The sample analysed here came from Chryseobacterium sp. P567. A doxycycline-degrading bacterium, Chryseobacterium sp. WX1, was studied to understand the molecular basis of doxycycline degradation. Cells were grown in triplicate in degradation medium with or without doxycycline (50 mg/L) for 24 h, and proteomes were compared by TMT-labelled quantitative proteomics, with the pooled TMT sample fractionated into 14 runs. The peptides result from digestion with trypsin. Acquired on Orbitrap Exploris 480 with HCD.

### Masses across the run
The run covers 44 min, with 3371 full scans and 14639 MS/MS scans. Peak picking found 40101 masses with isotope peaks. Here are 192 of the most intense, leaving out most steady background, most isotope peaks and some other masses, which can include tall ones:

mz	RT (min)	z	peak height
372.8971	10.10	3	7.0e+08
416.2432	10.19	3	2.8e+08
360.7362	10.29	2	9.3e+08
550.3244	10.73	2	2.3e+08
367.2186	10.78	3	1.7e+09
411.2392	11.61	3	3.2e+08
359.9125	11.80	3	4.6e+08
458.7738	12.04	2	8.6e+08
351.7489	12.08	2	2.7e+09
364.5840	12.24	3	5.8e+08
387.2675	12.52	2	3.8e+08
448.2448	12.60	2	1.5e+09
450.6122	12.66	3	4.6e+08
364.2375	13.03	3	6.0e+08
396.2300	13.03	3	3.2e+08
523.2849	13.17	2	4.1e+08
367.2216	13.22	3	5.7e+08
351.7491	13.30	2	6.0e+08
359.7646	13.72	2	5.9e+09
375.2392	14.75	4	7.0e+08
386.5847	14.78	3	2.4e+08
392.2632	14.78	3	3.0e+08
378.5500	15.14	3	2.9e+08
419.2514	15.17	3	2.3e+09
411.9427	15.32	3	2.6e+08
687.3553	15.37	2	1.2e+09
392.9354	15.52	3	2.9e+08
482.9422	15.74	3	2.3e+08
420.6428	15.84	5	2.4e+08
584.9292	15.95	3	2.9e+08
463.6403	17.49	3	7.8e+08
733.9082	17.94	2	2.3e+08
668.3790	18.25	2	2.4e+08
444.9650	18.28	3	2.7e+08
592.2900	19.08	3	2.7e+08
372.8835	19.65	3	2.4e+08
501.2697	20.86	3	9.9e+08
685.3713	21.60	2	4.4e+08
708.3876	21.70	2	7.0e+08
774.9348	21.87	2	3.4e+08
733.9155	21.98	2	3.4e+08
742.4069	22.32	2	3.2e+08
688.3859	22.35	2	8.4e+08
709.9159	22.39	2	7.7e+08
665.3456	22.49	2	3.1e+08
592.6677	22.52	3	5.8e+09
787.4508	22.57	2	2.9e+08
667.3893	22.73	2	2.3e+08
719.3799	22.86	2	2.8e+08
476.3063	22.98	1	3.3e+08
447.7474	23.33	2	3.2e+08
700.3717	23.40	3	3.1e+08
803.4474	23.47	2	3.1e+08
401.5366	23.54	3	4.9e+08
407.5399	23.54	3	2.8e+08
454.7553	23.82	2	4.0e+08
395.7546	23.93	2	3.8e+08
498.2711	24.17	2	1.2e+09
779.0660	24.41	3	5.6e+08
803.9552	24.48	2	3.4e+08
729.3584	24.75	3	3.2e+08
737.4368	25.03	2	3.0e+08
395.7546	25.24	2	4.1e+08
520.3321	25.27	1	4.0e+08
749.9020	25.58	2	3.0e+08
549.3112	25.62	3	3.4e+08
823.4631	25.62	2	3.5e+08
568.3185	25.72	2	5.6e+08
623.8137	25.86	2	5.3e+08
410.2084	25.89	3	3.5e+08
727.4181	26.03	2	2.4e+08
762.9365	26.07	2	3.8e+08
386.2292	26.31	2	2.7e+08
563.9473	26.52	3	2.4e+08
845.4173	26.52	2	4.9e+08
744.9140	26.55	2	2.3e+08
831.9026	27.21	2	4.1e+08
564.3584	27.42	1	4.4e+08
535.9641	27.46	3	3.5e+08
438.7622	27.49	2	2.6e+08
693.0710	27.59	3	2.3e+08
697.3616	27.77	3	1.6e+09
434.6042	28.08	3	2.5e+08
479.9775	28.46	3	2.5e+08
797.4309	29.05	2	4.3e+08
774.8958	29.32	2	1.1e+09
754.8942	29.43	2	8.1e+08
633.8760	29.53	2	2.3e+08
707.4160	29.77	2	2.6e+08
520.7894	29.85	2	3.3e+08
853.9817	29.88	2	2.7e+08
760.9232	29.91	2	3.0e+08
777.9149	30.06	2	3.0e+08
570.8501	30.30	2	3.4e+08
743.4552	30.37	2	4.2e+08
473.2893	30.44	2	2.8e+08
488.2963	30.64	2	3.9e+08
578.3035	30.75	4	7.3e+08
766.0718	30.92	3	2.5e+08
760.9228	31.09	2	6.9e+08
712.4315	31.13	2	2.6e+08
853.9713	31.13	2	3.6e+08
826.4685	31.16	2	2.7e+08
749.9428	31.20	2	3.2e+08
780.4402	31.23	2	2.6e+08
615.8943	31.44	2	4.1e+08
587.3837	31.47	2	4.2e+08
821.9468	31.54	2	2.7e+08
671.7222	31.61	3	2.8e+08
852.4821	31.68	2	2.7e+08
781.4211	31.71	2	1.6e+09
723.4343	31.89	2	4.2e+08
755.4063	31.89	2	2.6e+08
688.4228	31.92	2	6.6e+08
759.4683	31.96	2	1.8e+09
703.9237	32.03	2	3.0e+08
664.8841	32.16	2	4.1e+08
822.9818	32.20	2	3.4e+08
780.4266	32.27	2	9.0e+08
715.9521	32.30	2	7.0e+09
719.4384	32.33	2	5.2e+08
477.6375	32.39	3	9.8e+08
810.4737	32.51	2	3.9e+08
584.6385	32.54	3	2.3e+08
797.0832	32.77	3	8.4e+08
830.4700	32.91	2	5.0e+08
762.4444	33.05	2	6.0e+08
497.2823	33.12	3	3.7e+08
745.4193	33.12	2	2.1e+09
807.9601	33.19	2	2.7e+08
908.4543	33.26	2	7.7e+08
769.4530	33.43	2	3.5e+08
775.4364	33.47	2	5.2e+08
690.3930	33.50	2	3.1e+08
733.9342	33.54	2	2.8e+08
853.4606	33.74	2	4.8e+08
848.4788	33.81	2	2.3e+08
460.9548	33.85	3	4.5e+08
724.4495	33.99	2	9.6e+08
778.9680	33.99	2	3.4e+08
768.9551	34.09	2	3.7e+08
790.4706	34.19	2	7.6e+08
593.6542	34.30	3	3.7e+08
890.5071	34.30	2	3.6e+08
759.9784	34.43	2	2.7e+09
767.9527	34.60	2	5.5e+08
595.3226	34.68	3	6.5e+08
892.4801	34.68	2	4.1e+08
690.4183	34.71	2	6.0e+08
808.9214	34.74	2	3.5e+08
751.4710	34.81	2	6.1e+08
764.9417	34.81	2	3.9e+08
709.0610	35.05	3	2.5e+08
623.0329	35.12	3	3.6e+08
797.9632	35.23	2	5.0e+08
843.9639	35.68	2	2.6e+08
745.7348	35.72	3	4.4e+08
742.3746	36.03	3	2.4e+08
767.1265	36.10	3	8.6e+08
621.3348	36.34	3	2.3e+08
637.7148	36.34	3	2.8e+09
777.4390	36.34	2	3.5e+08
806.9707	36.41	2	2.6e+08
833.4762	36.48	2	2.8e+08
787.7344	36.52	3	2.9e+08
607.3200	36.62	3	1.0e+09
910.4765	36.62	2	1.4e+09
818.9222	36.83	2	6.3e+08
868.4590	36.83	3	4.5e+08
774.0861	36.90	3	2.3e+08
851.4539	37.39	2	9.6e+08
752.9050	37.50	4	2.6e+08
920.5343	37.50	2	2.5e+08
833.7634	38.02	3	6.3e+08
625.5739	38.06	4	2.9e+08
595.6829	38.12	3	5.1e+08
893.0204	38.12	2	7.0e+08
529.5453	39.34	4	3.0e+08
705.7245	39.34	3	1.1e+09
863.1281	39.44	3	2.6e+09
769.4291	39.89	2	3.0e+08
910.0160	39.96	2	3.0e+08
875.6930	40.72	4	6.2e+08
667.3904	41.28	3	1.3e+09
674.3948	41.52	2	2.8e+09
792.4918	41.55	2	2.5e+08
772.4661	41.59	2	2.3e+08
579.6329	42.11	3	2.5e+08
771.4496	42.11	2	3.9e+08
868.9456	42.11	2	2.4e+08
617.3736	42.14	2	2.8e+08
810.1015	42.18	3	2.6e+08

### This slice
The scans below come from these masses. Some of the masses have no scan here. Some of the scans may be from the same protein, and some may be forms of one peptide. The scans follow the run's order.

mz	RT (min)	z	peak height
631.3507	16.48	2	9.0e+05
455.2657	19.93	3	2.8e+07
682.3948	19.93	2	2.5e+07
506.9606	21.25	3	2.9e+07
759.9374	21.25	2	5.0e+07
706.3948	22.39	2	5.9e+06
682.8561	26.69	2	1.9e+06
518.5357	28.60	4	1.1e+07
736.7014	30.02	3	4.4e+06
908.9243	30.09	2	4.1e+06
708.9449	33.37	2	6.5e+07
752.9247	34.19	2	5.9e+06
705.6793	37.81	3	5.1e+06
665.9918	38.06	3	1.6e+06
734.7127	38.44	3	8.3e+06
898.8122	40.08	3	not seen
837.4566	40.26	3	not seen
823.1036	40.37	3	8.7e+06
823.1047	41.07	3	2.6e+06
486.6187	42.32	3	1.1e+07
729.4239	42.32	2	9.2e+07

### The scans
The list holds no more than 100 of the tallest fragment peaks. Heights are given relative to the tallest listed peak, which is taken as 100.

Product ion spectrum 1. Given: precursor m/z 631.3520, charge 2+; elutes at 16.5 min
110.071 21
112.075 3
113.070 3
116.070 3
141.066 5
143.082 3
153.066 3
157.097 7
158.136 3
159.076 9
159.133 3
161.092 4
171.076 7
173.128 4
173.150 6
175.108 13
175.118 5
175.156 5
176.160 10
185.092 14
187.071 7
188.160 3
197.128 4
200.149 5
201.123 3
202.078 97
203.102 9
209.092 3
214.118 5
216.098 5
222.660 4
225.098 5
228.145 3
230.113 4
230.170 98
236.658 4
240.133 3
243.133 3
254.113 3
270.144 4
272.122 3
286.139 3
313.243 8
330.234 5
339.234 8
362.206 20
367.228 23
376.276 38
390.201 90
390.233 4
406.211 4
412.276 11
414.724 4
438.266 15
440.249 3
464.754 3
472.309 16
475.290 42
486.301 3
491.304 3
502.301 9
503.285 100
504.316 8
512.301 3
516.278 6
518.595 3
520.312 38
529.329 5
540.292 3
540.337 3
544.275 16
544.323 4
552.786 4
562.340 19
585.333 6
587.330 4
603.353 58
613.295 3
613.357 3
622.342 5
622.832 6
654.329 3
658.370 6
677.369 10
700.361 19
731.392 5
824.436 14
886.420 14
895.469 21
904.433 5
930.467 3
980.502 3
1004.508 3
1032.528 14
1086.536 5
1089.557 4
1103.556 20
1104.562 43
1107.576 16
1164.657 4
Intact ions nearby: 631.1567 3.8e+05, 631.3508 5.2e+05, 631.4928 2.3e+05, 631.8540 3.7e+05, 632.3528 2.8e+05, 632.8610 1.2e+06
Annotation: {"imm H": 110.071, "cleaved tag": 230.170, "a1": 339.234, "b1": 367.228, "y1": 376.276, "b2": 438.266, "y2": 491.304, "y3-H2O": 544.323, "y3": 562.340, "b3": 585.333, "precursor-H2O 2+": 622.342, "precursor-NH3 2+": 622.832, "y4": 677.369, "b4": 700.361, "y5": 824.436, "b6": 886.420, "y6": 895.469}
Ranked matches: {"[TMT6plex]-HAFDADK[TMT6plex]": 0.99}
Source protein: Phenylalanine--tRNA ligase beta subunit (pheT, A0A411DMG8, Chryseobacterium indologenes)

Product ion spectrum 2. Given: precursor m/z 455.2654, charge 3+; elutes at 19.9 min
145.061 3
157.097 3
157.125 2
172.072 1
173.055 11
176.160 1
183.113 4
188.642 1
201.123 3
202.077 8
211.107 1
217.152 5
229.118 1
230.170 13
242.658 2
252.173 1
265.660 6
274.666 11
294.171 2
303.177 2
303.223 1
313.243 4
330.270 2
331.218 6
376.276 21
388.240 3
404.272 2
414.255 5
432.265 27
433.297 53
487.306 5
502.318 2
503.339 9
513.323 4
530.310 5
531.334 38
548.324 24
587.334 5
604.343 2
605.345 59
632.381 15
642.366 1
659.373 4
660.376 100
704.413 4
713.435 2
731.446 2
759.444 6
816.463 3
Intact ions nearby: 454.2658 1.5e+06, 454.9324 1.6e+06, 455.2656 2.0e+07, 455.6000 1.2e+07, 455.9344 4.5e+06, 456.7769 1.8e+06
Annotation: {"GN[Deamidated]-CO internal": 145.061, "VG internal": 157.097, "GN[Deamidated] internal": 173.055, "TV-H2O internal": 183.113, "y1 2+": 188.642, "TV internal": 201.123, "VE-H2O internal": 211.107, "y2 2+": 217.152, "VE internal": 229.118, "cleaved tag": 230.170, "y3 2+": 274.666, "y4 2+": 303.177, "a1": 303.223, "b1": 331.218, "y1": 376.276, "a2": 404.272, "b2-H2O": 414.255, "b2": 432.265, "y2": 433.297, "a3": 503.339, "b3-H2O": 513.323, "y3-H2O": 530.310, "b3": 531.334, "y3": 548.324, "y4-H2O": 587.334, "y4": 605.345, "a4": 632.381, "b4-H2O": 642.366, "b4": 660.376, "y5": 704.413, "a5": 731.446, "b5": 759.444, "b6": 816.463}
Ranked matches: {"[TMT6plex]-TTVEVGN[Deamidated]GK[TMT6plex]": 0.99}
Source protein: a variant or close relative of Phenylalanine--tRNA ligase beta subunit (pheT, A0A411DMG8, Chryseobacterium indologenes)

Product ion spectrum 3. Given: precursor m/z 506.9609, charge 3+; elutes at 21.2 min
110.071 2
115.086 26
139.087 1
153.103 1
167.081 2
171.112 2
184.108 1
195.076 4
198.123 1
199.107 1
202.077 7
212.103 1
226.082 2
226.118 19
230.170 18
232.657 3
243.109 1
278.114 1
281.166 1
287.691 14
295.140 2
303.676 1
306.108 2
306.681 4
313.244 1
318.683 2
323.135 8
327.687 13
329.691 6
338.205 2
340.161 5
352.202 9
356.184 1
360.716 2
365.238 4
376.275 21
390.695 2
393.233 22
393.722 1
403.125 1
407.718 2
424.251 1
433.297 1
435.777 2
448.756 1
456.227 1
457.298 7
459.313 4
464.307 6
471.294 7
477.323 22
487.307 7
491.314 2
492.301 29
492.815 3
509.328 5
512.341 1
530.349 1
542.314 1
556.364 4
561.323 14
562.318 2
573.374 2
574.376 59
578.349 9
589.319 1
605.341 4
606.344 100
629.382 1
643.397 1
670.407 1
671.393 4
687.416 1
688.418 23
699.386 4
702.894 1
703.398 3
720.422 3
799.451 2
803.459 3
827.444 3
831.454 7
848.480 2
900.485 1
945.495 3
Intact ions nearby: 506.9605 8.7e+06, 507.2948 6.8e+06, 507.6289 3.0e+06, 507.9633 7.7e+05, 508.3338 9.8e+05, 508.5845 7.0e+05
Annotation: {"PT-CO internal": 171.112, "NP-CO internal": 184.108, "PQ-CO internal": 198.123, "PT internal": 199.107, "NP internal": 212.103, "PQ internal": 226.118, "cleaved tag": 230.170, "QN internal": 243.109, "y3 2+": 287.691, "NPQ internal": 340.161, "a1": 365.238, "y1": 376.275, "b1": 393.233, "y6-NH3 2+": 448.756, "y2-H2O": 459.313, "a2": 464.307, "y2": 477.323, "b2": 492.301, "y3-H2O": 556.364, "y3": 574.376, "a3": 578.349, "b3-NH3": 589.319, "b3": 606.344, "y4-H2O": 670.407, "y4-NH3": 671.393, "y4": 688.418, "b4": 703.398, "y5-NH3": 799.451, "a5": 803.459, "b5": 831.454, "b6": 945.495}
Ranked matches: {"[TMT6plex]-YVNPQNPTK[TMT6plex]": 0.99}
Source protein: Uncharacterized protein (EU348_15345, A0A411DU35, Chryseobacterium indologenes)

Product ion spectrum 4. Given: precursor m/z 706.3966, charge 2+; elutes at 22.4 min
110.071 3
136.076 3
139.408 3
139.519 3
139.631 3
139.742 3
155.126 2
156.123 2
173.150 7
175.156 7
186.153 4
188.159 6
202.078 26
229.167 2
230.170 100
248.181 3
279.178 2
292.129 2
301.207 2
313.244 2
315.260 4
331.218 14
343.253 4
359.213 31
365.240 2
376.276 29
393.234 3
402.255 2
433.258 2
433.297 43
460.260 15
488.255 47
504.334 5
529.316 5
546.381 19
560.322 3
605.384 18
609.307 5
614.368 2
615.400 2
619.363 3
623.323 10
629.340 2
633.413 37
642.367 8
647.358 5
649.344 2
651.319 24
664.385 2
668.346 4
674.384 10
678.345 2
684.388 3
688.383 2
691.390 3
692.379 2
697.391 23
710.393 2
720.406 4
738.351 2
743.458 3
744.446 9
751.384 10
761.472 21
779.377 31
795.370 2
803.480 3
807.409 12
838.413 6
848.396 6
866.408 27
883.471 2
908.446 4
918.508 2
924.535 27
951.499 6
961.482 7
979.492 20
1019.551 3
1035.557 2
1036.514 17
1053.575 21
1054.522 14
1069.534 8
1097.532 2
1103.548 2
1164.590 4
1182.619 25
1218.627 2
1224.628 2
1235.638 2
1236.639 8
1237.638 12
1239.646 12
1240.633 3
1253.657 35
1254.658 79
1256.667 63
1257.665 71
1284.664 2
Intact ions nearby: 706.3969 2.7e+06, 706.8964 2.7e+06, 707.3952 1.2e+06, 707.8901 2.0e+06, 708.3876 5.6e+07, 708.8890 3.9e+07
Annotation: {"imm Y": 136.076, "cleaved tag": 230.170, "a1": 315.260, "b1": 343.253, "y1": 376.276, "y2": 504.334, "b3": 529.316, "y3": 605.384, "a4": 664.385, "b4": 692.379, "precursor-H2O 2+": 697.391, "y4": 720.406, "b5": 807.409, "y5": 883.471, "b6": 908.446, "b7": 1036.514, "y7": 1069.534}
Ranked matches: {"[TMT6plex]-IGEYDTQK[TMT6plex]": 0.80, "another sequence or form": 0.20}
Source protein: GLPGLI family protein (AOB46_13610, A0A0N0IVV8, Chryseobacterium indologenes), if the peptide is right

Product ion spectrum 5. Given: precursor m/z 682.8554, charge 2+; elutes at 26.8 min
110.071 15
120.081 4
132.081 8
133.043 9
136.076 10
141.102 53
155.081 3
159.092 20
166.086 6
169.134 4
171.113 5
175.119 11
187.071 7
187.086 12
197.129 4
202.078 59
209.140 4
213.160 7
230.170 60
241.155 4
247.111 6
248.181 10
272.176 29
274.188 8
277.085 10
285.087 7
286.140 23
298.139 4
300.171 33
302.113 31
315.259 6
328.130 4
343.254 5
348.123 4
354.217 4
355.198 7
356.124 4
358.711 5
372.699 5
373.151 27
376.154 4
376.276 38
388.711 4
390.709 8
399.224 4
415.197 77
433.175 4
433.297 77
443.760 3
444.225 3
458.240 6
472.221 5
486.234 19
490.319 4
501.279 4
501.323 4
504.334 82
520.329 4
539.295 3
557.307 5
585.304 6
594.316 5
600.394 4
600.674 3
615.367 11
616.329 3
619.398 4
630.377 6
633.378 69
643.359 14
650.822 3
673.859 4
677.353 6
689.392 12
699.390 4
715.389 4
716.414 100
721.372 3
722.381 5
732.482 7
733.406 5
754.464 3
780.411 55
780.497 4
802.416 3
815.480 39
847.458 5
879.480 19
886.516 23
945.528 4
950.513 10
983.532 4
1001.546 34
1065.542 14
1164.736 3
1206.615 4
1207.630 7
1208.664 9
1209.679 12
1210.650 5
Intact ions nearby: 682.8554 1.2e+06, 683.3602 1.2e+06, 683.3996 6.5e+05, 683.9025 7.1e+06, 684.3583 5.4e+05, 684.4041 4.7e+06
Annotation: {"imm W": 159.092, "cleaved tag": 230.170, "a2": 272.176, "DAV internal": 286.140, "b2": 300.171, "M[Oxidation]EA internal": 348.123, "y5-CH4SO 2+": 358.711, "WDA internal": 373.151, "VM[Oxidation]E internal": 376.154, "y1": 376.276, "y5 2+": 390.709, "b3": 415.197, "DAVM[Oxidation] internal": 433.175, "y2": 433.297, "a4": 458.240, "WDAV internal": 472.221, "b4": 486.234, "y3": 504.334, "a5": 557.307, "b5": 585.304, "y4-H2O": 615.367, "y4": 633.378, "precursor-H2O 2+": 673.859, "y5-CH4SO": 716.414, "y5": 780.411, "y6-CH4SO": 815.480, "y6": 879.480, "y7-CH4SO": 886.516, "y7": 950.513, "y8-CH4SO": 1001.546, "y8": 1065.542}
Ranked matches: {"LWDAVM[Oxidation]EAGK[TMT6plex]": 0.99}
Source protein: Aminomethyltransferase (gcvT, A0A411DM20, Chryseobacterium indologenes)

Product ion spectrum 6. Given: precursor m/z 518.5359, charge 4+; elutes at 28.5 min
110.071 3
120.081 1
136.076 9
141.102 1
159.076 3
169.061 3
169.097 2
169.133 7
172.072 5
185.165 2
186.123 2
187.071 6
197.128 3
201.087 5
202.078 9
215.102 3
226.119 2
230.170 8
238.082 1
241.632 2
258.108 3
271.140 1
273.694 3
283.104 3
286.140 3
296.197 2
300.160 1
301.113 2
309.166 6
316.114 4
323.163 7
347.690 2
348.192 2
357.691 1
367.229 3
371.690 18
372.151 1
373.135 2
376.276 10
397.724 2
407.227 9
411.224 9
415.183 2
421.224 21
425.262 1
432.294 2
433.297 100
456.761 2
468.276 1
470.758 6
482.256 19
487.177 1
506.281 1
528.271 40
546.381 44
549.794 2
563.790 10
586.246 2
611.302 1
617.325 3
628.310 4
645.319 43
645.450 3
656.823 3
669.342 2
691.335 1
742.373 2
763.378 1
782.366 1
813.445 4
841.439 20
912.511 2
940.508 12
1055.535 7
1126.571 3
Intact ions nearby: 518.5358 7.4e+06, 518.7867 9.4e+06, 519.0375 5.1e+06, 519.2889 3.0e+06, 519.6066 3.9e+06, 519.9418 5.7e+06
Annotation: {"imm H": 110.071, "imm Y": 136.076, "DA-CO internal": 159.076, "PV-CO internal": 169.133, "GN internal": 172.072, "DA internal": 187.071, "PV internal": 197.128, "AE internal": 201.087, "VD internal": 215.102, "cleaved tag": 230.170, "b2 2+": 241.632, "AEG internal": 258.108, "GNV internal": 271.140, "y3 2+": 273.694, "EGN-H2O internal": 283.104, "VDA internal": 286.140, "PVV internal": 296.197, "EGN internal": 301.113, "DAE internal": 316.114, "b3 2+": 323.163, "b1": 367.229, "b4 2+": 371.690, "AEGN internal": 372.151, "DAEG internal": 373.135, "y1": 376.276, "PVVD internal": 411.224, "VDAE internal": 415.183, "b5 2+": 421.224, "y2": 433.297, "b6 2+": 470.758, "b2": 482.256, "b7 2+": 528.271, "y3": 546.381, "b8 2+": 563.790, "PVVDAE internal": 611.302, "a3": 617.325, "b9 2+": 628.310, "b3": 645.319, "y4": 645.450, "b10 2+": 656.823, "b4": 742.373, "b12 2+": 763.378, "a5": 813.445, "b5": 841.439, "a6": 912.511, "b6": 940.508, "b7": 1055.535, "b8": 1126.571}
Ranked matches: {"[TMT6plex]-HDYPVVDAEGNVIGK[TMT6plex]": 0.99}
Source protein: a variant or close relative of Aminomethyltransferase (gcvT, A0A411DM20, Chryseobacterium indologenes)

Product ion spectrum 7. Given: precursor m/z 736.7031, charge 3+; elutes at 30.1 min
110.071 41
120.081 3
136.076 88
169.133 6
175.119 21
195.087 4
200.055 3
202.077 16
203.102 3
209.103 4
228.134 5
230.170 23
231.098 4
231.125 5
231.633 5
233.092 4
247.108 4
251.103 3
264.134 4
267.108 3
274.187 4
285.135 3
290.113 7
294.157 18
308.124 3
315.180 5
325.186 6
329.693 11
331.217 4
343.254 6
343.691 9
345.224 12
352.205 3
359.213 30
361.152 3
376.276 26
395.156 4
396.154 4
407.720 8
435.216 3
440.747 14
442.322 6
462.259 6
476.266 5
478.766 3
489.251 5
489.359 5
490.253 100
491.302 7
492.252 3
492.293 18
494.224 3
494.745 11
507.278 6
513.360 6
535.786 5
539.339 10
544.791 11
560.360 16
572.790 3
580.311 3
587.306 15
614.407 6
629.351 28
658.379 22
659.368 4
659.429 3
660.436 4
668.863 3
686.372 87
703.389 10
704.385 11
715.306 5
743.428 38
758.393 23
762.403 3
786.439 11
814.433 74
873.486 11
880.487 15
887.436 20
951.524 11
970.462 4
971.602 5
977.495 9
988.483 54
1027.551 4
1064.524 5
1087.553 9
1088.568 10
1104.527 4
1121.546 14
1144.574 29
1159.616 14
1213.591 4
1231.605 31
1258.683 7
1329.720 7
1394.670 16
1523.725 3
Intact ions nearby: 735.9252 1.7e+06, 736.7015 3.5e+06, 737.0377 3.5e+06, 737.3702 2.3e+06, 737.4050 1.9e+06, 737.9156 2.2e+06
Annotation: {"imm H": 110.071, "imm F": 120.081, "imm Y": 136.076, "y1": 175.119, "TE-CO internal": 203.102, "VQ internal": 228.134, "cleaved tag": 230.170, "TE internal": 231.098, "YS-H2O internal": 233.092, "YS internal": 251.103, "EH internal": 267.108, "y2": 274.187, "HF internal": 285.135, "YSG-H2O internal": 290.113, "YSG internal": 308.124, "y5 2+": 315.180, "PVQ internal": 325.186, "a1": 331.217, "y3": 345.224, "b1": 359.213, "EEH internal": 396.154, "y7-H2O 2+": 435.216, "a2": 462.259, "b2": 490.253, "y4": 492.293, "y8 2+": 494.745, "y10 2+": 572.790, "b3": 587.306, "y5": 629.351, "a4": 658.379, "b4": 686.372, "y6": 758.393, "a5": 786.439, "b5": 814.433, "y7": 887.436, "b6": 977.495, "y8": 988.483, "b7": 1064.524, "y9": 1087.553, "b8-NH3": 1104.527, "b8": 1121.546, "y10": 1144.574, "y11-H2O": 1213.591, "y11": 1231.605, "y12": 1394.670}
Ranked matches: {"[TMT6plex]-EMPVQYSGVTEEHFAVR": 0.99}
Source protein: Aminomethyltransferase (gcvT, A0A411DM20, Chryseobacterium indologenes)

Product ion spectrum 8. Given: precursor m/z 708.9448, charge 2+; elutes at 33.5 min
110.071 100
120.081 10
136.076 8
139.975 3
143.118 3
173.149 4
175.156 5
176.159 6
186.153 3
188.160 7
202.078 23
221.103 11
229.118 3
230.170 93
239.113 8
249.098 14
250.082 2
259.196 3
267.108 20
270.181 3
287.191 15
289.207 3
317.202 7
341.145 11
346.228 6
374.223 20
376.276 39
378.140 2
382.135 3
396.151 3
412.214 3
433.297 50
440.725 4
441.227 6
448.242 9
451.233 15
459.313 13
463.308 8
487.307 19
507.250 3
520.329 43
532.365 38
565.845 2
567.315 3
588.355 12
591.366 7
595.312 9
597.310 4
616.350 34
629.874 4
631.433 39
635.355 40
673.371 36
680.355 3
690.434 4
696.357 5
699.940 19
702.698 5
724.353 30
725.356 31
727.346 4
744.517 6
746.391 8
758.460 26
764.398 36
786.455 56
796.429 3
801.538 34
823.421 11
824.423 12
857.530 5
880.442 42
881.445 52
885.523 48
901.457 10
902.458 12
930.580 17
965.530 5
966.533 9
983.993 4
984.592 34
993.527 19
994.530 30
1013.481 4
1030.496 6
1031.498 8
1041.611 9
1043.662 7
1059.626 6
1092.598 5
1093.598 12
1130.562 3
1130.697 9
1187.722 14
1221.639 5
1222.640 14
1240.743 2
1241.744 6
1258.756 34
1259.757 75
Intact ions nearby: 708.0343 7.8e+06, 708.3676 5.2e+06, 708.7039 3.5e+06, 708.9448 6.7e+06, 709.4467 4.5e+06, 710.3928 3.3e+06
Annotation: {"cleaved tag": 230.170, "a1": 259.196, "GIV internal": 270.181, "b1": 287.191, "a2": 346.228, "b2": 374.223, "y1": 376.276, "y2": 433.297, "a3": 459.313, "b3": 487.307, "y3": 532.365, "a4": 588.355, "b4": 616.350, "y4": 631.433, "b5": 673.371, "precursor-H2O 2+": 699.940, "y5": 744.517, "a6": 758.460, "b6": 786.455, "y6": 801.538, "a7": 857.530, "b7": 885.523, "y7": 930.580, "b8": 984.592, "b9": 1041.611, "y8": 1043.662, "y9": 1130.697}
Ranked matches: {"[TMT6plex]-GSLEGIVVGK[TMT6plex]": 0.99}
Source protein: Phenylalanine--tRNA ligase beta subunit (pheT, A0A411DMG8, Chryseobacterium indologenes)

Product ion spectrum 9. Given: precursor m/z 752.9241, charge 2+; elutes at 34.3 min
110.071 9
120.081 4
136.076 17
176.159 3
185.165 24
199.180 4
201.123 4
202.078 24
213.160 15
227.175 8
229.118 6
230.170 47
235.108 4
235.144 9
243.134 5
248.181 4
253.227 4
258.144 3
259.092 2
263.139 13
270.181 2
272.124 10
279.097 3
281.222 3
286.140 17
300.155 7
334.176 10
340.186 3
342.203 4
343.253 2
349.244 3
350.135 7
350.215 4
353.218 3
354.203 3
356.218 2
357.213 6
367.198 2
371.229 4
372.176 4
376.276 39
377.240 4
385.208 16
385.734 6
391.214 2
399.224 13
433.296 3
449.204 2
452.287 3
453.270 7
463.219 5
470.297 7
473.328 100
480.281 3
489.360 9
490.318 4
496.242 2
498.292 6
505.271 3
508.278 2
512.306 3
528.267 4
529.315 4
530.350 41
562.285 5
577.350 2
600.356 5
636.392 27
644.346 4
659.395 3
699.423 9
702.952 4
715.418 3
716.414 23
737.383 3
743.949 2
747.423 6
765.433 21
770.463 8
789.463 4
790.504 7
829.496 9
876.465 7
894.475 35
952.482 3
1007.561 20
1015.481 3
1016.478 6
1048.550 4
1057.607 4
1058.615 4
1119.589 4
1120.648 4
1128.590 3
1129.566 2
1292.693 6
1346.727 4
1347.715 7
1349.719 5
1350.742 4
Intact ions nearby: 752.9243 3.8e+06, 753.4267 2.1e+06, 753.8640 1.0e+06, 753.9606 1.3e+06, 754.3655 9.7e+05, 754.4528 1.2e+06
Annotation: {"imm Y": 136.076, "a2": 185.165, "LL-CO internal": 199.180, "DL-CO internal": 201.123, "b2": 213.160, "LL internal": 227.175, "DL internal": 229.118, "cleaved tag": 230.170, "LE internal": 243.134, "EE internal": 259.092, "b3": 270.181, "VGD internal": 272.124, "GDL internal": 286.140, "DLL internal": 342.203, "LLE internal": 356.218, "a4": 357.213, "b4-H2O": 367.198, "LEE internal": 372.176, "y1": 376.276, "b4": 385.208, "GDLL internal": 399.224, "a5": 470.297, "y2": 473.328, "b5-H2O": 480.281, "b5": 498.292, "y3": 636.392, "y4-H2O": 747.423, "y4": 765.433, "y5-H2O": 876.465, "y5": 894.475, "y6": 1007.561, "y7": 1120.648, "y9": 1292.693}
Ranked matches: {"LVGDLLEEYPK[TMT6plex]": 0.99}
Source protein: Phenylalanine--tRNA ligase beta subunit (pheT, A0A411DMG8, Chryseobacterium indologenes)

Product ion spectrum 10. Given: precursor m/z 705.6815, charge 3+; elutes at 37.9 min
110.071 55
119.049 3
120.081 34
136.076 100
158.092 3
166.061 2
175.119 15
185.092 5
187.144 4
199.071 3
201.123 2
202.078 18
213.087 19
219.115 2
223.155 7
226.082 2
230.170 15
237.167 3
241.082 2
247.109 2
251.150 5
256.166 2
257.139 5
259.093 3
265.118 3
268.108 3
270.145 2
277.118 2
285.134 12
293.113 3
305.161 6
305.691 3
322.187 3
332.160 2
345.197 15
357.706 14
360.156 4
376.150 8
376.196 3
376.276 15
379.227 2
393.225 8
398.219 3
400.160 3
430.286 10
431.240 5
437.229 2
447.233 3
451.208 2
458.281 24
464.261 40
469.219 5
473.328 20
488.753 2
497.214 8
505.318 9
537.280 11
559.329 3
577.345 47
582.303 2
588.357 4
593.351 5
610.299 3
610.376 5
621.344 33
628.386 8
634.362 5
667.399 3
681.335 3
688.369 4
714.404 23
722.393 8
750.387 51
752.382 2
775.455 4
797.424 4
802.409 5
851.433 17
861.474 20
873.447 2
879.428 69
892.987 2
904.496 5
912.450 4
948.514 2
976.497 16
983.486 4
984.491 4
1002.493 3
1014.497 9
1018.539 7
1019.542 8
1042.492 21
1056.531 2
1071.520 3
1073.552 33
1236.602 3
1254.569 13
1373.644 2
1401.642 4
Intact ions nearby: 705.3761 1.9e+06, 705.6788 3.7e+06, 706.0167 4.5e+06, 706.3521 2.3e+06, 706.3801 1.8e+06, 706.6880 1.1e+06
Annotation: {"imm H": 110.071, "imm F": 120.081, "imm Y": 136.076, "y1-NH3": 158.092, "y1": 175.119, "PD-CO internal": 185.092, "PD internal": 213.087, "HI-CO internal": 223.155, "cleaved tag": 230.170, "EE-H2O internal": 241.082, "HI internal": 251.150, "IAA internal": 256.166, "FH-CO internal": 257.139, "EE internal": 259.093, "YE-CO internal": 265.118, "FH internal": 285.134, "YE internal": 293.113, "y2-NH3": 305.161, "y2": 322.187, "b1": 345.197, "y6 2+": 357.706, "PDF internal": 360.156, "YPD internal": 376.150, "y3-NH3": 376.196, "y3": 393.225, "FHI internal": 398.219, "DFH internal": 400.160, "a2": 430.286, "y7 2+": 431.240, "y4-NH3": 447.233, "b2": 458.281, "y4": 464.261, "y8 2+": 488.753, "PDFH internal": 497.214, "y9 2+": 537.280, "y5": 577.345, "a3": 593.351, "y10-NH3 2+": 610.299, "b3": 621.344, "PDFHIA internal": 681.335, "y6": 714.404, "a4": 722.393, "b4": 750.387, "a5": 851.433, "y7": 861.474, "b5": 879.428, "y8": 976.497, "a6": 1014.497, "b6": 1042.492, "y9-NH3": 1056.531, "y9": 1073.552, "b8": 1254.569, "a9": 1373.644, "b9": 1401.642}
Ranked matches: {"[TMT6plex]-DLYEEYPDFHIAAFR": 0.99}
Source protein: Flavodoxin family protein (EG352_18795, A0A1Z3W835, Chryseobacterium indologenes)

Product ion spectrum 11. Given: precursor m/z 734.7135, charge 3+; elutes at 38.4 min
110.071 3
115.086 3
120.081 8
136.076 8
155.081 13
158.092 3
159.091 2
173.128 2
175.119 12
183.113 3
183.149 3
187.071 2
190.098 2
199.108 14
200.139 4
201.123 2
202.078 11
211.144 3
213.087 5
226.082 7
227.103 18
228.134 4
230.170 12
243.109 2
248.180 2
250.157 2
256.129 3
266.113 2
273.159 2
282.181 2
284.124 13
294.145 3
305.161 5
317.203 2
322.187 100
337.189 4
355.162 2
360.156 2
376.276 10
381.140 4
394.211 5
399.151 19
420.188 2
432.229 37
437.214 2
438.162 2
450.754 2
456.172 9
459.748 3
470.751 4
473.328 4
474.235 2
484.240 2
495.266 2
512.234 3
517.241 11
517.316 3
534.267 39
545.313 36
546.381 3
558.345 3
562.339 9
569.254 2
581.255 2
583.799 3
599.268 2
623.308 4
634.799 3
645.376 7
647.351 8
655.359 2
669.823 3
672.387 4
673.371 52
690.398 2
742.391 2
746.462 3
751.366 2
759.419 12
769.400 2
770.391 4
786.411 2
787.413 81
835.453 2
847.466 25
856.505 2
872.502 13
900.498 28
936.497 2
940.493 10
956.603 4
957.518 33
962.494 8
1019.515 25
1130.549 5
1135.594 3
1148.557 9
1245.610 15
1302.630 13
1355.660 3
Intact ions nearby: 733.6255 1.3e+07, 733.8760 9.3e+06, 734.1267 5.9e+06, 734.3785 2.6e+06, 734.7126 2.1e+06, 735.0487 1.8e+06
Annotation: {"imm F": 120.081, "GP internal": 155.081, "y1-NH3": 158.092, "LS-CO internal": 173.128, "y1": 175.119, "LS-H2O internal": 183.113, "IP-CO internal": 183.149, "EG internal": 187.071, "PE-CO internal": 199.108, "NL-CO internal": 200.139, "LS internal": 201.123, "IP internal": 211.144, "PD internal": 213.087, "PE internal": 227.103, "NL internal": 228.134, "cleaved tag": 230.170, "QN internal": 243.109, "GPE-H2O internal": 266.113, "GPE internal": 284.124, "y2-NH3": 305.161, "b1": 317.203, "y2": 322.187, "PDF internal": 360.156, "PEGD internal": 399.151, "y3-NH3": 420.188, "b2": 432.229, "y3": 437.214, "PEGDL internal": 512.234, "y4-NH3": 517.241, "a3": 517.316, "y4": 534.267, "b3": 545.313, "PEGDLS internal": 599.268, "y11 2+": 623.308, "a4": 645.376, "y5": 647.351, "b4-H2O": 655.359, "b4": 673.371, "a5": 759.419, "b5-H2O": 769.400, "b5-NH3": 770.391, "b5": 787.413, "y7": 847.466, "a6": 872.502, "b6": 900.498, "b7-NH3": 940.493, "b7": 957.518, "y8": 962.494, "y9": 1019.515, "y10-H2O": 1130.549, "y10": 1148.557, "y11": 1245.610, "y12": 1302.630, "b11": 1355.660}
Ranked matches: {"[TMT6plex]-SDIQNLGPEGDLSIPDFR": 0.50, "[TMT6plex]-SDLQNLGPEGDLSIPDFR": 0.50}
Source protein: Peptide deformylase-like (AOB46_05150, A0A0N0ZY49, Chryseobacterium indologenes)

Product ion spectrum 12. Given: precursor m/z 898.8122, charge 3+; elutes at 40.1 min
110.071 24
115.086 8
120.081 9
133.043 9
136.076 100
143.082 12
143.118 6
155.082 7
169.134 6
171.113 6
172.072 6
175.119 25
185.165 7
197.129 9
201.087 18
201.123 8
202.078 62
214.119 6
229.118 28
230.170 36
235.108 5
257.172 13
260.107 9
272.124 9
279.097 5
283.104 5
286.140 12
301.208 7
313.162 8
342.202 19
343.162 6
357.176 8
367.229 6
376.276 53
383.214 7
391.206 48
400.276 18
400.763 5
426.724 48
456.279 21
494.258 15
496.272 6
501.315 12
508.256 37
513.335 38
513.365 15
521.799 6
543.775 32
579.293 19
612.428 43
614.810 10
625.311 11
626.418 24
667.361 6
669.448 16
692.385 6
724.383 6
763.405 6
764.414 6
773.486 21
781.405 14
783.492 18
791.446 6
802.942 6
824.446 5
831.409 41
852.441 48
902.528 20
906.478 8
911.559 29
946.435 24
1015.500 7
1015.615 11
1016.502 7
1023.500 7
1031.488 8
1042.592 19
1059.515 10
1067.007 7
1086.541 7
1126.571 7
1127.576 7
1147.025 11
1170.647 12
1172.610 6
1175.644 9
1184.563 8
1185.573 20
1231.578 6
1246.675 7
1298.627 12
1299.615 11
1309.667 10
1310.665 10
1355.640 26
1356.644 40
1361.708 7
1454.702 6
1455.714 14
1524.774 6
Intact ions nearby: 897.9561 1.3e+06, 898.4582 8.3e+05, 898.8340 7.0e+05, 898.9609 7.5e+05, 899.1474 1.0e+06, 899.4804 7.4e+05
Annotation: {"imm H": 110.071, "imm F": 120.081, "imm C(cam)": 133.043, "imm Y": 136.076, "cleaved tag": 230.170, "y2 2+": 257.172, "b1": 301.208, "y1": 376.276, "b2": 400.276, "y2": 513.335, "b3": 513.365, "b4": 612.428, "y3": 626.418, "b5": 669.448, "y4": 773.486, "b6": 783.492, "y5": 902.528, "b7": 911.559, "y6": 1015.615, "b8": 1042.592, "b9": 1170.647, "y7": 1175.644, "y8": 1246.675, "y9": 1361.708, "y10": 1524.774}
Ranked matches: {"[TMT6plex]-AVLVGNQMQYDAC[Carbamidomethyl]LEFLHK[TMT6plex]": 0.99}
Source protein: Long-chain fatty acid--CoA ligase (EU348_03695, A0A411DJ28, Chryseobacterium indologenes)

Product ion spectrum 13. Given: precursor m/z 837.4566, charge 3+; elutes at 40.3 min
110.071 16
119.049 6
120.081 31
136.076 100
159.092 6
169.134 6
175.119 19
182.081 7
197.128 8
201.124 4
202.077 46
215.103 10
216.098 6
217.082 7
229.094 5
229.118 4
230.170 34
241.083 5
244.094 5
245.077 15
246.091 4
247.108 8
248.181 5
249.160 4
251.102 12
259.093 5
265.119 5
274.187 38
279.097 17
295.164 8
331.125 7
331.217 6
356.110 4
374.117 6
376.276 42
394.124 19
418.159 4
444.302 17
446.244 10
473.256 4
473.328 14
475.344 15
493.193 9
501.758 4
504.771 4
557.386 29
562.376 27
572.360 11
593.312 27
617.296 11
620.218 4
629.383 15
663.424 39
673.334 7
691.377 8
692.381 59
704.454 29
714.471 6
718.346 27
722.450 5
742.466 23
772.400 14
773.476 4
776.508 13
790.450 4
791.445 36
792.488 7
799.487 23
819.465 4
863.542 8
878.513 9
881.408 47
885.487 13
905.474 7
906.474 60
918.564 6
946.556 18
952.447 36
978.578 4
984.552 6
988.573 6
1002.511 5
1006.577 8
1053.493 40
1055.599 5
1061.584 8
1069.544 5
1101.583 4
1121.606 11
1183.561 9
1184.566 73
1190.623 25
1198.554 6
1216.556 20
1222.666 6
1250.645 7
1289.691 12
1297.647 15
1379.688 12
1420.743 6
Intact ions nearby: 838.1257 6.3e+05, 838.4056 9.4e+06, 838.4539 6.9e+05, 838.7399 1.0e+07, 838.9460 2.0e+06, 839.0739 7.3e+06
Annotation: {"imm F": 120.081, "cleaved tag": 230.170, "b1": 331.217, "y1": 376.276, "b2": 444.302, "y2": 475.344, "y3": 562.376, "b3": 572.360, "b4": 629.383, "y4": 663.424, "a5": 714.471, "b5": 742.466, "y5": 776.508, "b6": 799.487, "y6": 863.542, "a7": 918.564, "b7": 946.556, "y9": 1222.666}
Ranked matches: {"[TMT6plex]-TLQGLGFNEVMNNSLTSVK[TMT6plex]": 0.90}
Source protein: Phenylalanine--tRNA ligase beta subunit (pheT, A0A411DMG8, Chryseobacterium indologenes)

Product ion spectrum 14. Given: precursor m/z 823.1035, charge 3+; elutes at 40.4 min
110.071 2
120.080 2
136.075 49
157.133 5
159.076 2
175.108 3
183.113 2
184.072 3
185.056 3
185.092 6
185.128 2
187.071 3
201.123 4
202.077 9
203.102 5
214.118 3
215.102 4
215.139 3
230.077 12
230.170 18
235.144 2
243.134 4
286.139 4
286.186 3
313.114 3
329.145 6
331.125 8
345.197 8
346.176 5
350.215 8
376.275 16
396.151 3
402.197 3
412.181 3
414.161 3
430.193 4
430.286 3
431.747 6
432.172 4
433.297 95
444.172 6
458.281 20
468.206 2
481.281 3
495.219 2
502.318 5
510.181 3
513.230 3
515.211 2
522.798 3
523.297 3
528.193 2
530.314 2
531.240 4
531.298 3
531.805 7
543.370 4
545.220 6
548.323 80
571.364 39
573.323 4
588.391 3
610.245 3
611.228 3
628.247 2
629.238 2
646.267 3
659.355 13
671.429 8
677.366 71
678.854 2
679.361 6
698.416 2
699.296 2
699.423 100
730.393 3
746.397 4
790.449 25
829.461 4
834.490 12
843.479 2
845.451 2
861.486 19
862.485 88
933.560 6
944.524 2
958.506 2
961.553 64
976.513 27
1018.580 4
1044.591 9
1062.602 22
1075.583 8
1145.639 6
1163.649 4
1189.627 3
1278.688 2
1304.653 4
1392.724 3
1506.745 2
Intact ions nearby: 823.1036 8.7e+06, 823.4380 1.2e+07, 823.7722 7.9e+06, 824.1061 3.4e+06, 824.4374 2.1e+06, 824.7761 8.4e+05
Annotation: {"imm Y": 136.075, "AL-CO internal": 157.133, "DA-CO internal": 159.076, "TT-CO internal": 175.108, "VT-H2O internal": 183.113, "TT-H2O internal": 185.092, "AL internal": 185.128, "DA internal": 187.071, "VT internal": 201.123, "TT internal": 203.102, "NV internal": 214.118, "VD internal": 215.102, "LE-CO internal": 215.139, "N[Deamidated]N internal": 230.077, "cleaved tag": 230.170, "LE internal": 243.134, "VDA internal": 286.139, "TN[Deamidated]N-H2O internal": 313.114, "N[Deamidated]NV internal": 329.145, "TN[Deamidated]N internal": 331.125, "b1": 345.197, "y1": 376.275, "TN[Deamidated]NV internal": 430.193, "a2": 430.286, "TTN[Deamidated]N internal": 432.172, "y2": 433.297, "N[Deamidated]NVD internal": 444.172, "b2": 458.281, "y3-H2O": 530.314, "y3-NH3": 531.298, "a3": 543.370, "y3": 548.323, "b3": 571.364, "y4-H2O": 659.355, "a4": 671.429, "y4": 677.366, "b4": 699.423, "y5": 790.449, "a5": 834.490, "y6-H2O": 843.479, "y6": 861.486, "b5": 862.485, "a6": 933.560, "b6-NH3": 944.524, "y7-H2O": 958.506, "b6": 961.553, "y7": 976.513, "b7-H2O": 1044.591, "b7": 1062.602, "y8": 1075.583, "b8-H2O": 1145.639, "b8": 1163.649, "y9": 1189.627, "b9": 1278.688, "y10": 1304.653, "b10": 1392.724, "y12": 1506.745}
Ranked matches: {"[TMT6plex]-DLLQYVTTN[Deamidated]NVDALEN[Deamidated]GK[TMT6plex]": 0.95, "[TMT6plex]-DLLQYVTTNN[Deamidated]VDALEN[Deamidated]GK[TMT6plex]": 0.05}
Source protein: Aminomethyltransferase (gcvT, A0A411DM20, Chryseobacterium indologenes)

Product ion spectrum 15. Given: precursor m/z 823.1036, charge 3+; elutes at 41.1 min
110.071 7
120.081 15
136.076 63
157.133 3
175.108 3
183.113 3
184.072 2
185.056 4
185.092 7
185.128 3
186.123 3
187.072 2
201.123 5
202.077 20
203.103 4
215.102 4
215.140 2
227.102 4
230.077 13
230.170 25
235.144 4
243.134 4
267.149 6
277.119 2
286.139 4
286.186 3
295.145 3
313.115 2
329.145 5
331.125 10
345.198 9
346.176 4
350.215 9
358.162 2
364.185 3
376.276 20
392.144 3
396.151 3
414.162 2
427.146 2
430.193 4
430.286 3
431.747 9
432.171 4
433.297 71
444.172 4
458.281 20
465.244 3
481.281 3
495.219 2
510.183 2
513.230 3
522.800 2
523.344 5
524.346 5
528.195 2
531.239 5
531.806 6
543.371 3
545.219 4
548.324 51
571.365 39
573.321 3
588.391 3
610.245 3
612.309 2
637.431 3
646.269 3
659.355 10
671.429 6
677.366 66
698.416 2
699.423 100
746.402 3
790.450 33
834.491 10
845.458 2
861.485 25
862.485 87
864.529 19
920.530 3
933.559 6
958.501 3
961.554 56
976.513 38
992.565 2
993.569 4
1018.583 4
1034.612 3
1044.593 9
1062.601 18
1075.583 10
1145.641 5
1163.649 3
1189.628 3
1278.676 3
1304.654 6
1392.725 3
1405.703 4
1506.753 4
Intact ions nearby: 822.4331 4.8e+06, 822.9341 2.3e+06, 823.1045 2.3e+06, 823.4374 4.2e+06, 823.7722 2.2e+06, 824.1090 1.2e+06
Same precursor as scan 14. Shared peaks include scan 14's y4, y5, y6, y7, y8, y9, y10 and y12.
Annotation: {"imm Y": 136.076, "AL-CO internal": 157.133, "TT-CO internal": 175.108, "VT-H2O internal": 183.113, "TT-H2O internal": 185.092, "AL internal": 185.128, "DA internal": 187.072, "VT internal": 201.123, "TT internal": 203.103, "VD internal": 215.102, "LE-CO internal": 215.140, "N[Deamidated]N internal": 230.077, "cleaved tag": 230.170, "LE internal": 243.134, "VDA internal": 286.139, "TN[Deamidated]N-H2O internal": 313.115, "N[Deamidated]NV internal": 329.145, "TN[Deamidated]N internal": 331.125, "b1": 345.198, "YVT-H2O internal": 346.176, "LEN[Deamidated] internal": 358.162, "YVT internal": 364.185, "y1": 376.276, "TN[Deamidated]NV internal": 430.193, "a2": 430.286, "TTN[Deamidated]N internal": 432.171, "y2": 433.297, "N[Deamidated]NVD internal": 444.172, "b2": 458.281, "a3": 543.371, "y3": 548.324, "b3": 571.365, "y4-H2O": 659.355, "a4": 671.429, "y4": 677.366, "b4": 699.423, "y5": 790.450, "a5": 834.491, "b5-NH3": 845.458, "y6": 861.485, "b5": 862.485, "a6": 933.559, "y7-H2O": 958.501, "b6": 961.554, "y7": 976.513, "a7": 1034.612, "b7-H2O": 1044.593, "b7": 1062.601, "y8": 1075.583, "b8-H2O": 1145.641, "b8": 1163.649, "y9": 1189.628, "b9": 1278.676, "y10": 1304.654, "b10": 1392.725, "y11": 1405.703, "y12": 1506.753}
Ranked matches: {"[TMT6plex]-DLLQYVTTN[Deamidated]NVDALEN[Deamidated]GK[TMT6plex]": 0.98}
Source protein: Aminomethyltransferase (gcvT, A0A411DM20, Chryseobacterium indologenes)

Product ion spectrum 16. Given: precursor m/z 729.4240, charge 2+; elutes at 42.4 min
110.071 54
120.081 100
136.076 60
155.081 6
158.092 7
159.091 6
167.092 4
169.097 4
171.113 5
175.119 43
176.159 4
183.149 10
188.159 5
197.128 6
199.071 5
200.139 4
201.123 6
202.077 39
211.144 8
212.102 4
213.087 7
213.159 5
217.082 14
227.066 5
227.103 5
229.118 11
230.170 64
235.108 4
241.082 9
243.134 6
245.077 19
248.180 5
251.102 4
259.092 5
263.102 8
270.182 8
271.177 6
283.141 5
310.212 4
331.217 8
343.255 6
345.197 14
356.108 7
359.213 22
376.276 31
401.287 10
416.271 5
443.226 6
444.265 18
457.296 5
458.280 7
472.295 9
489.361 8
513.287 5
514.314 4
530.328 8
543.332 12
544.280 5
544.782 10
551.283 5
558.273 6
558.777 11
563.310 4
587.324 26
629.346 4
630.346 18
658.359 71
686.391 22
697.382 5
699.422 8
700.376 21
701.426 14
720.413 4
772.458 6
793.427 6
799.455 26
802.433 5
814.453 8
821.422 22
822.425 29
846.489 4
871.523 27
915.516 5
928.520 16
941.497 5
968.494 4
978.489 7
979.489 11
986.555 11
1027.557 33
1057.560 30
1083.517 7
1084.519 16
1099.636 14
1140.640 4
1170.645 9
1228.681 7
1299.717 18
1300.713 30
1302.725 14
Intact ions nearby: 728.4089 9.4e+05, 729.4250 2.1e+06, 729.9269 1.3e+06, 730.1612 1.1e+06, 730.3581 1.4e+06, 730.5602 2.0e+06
Annotation: {"y1-NH3": 158.092, "y1": 175.119, "cleaved tag": 230.170, "y2-NH3": 271.177, "a1": 331.217, "b1": 359.213, "y3": 401.287, "b2": 472.295, "y4": 530.328, "b3": 587.324, "b4": 686.391, "precursor-H2O 2+": 720.413, "y6": 772.458, "y7": 871.523, "b6": 928.520, "y8": 986.555, "b7": 1057.560, "y9": 1099.636, "b8": 1170.645}
Ranked matches: {"[TMT6plex]-EIDVIEEILR": 0.99}
Source protein: Phenylalanine--tRNA ligase beta subunit (pheT, A0A411DMG8, Chryseobacterium indologenes)

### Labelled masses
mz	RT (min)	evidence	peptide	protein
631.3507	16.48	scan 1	[TMT6plex]-HAFDADK[TMT6plex]	pheT
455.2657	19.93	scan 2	[TMT6plex]-TTVEVGN[Deamidated]GK[TMT6plex]	a variant or close relative of pheT
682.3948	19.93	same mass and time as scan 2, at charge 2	[TMT6plex]-TTVEVGN[Deamidated]GK[TMT6plex]	a variant or close relative of pheT
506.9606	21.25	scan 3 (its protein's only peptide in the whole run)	[TMT6plex]-YVNPQNPTK[TMT6plex]	Uncharacterized protein (A0A411DU35) (rests on one peptide)
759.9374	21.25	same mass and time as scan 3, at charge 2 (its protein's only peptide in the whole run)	[TMT6plex]-YVNPQNPTK[TMT6plex]	Uncharacterized protein (A0A411DU35) (rests on one peptide)
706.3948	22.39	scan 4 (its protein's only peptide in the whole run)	[TMT6plex]-IGEYDTQK[TMT6plex] (uncertain)	GLPGLI family protein (A0A0N0IVV8), if the peptide is right (rests on one peptide)
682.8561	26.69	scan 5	LWDAVM[Oxidation]EAGK[TMT6plex]	gcvT
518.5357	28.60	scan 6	[TMT6plex]-HDYPVVDAEGNVIGK[TMT6plex]	a variant or close relative of gcvT
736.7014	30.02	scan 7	[TMT6plex]-EMPVQYSGVTEEHFAVR	gcvT
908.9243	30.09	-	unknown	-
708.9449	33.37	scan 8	[TMT6plex]-GSLEGIVVGK[TMT6plex]	pheT
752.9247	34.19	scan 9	LVGDLLEEYPK[TMT6plex]	pheT
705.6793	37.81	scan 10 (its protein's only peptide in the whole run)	[TMT6plex]-DLYEEYPDFHIAAFR	Flavodoxin family protein (A0A1Z3W835) (rests on one peptide)
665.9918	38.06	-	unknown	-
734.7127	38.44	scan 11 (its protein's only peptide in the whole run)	[TMT6plex]-SDIQNLGPEGDLSIPDFR (I or L uncertain)	Peptide deformylase-like (A0A0N0ZY49) (rests on one peptide)
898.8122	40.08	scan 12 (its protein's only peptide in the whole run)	[TMT6plex]-AVLVGNQMQYDAC[Carbamidomethyl]LEFLHK[TMT6plex]	Long-chain fatty acid--CoA ligase (A0A411DJ28) (rests on one peptide)
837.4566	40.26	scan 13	[TMT6plex]-TLQGLGFNEVMNNSLTSVK[TMT6plex]	pheT
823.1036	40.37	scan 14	[TMT6plex]-DLLQYVTTN[Deamidated]NVDALEN[Deamidated]GK[TMT6plex] (site uncertain)	gcvT
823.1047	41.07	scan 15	[TMT6plex]-DLLQYVTTN[Deamidated]NVDALEN[Deamidated]GK[TMT6plex]	gcvT
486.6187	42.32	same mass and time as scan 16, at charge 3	[TMT6plex]-EIDVIEEILR	pheT
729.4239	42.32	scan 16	[TMT6plex]-EIDVIEEILR	pheT

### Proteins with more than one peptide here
- Scans 1, 2, 8, 9, 13 and 16: 6 peptides of Phenylalanine--tRNA ligase beta subunit (pheT, A0A411DMG8, Chryseobacterium indologenes) or of its close relatives.
- Scans 5, 6, 7, 14 and 15: 4 peptides of Aminomethyltransferase (gcvT, A0A411DM20, Chryseobacterium indologenes) or of its close relatives.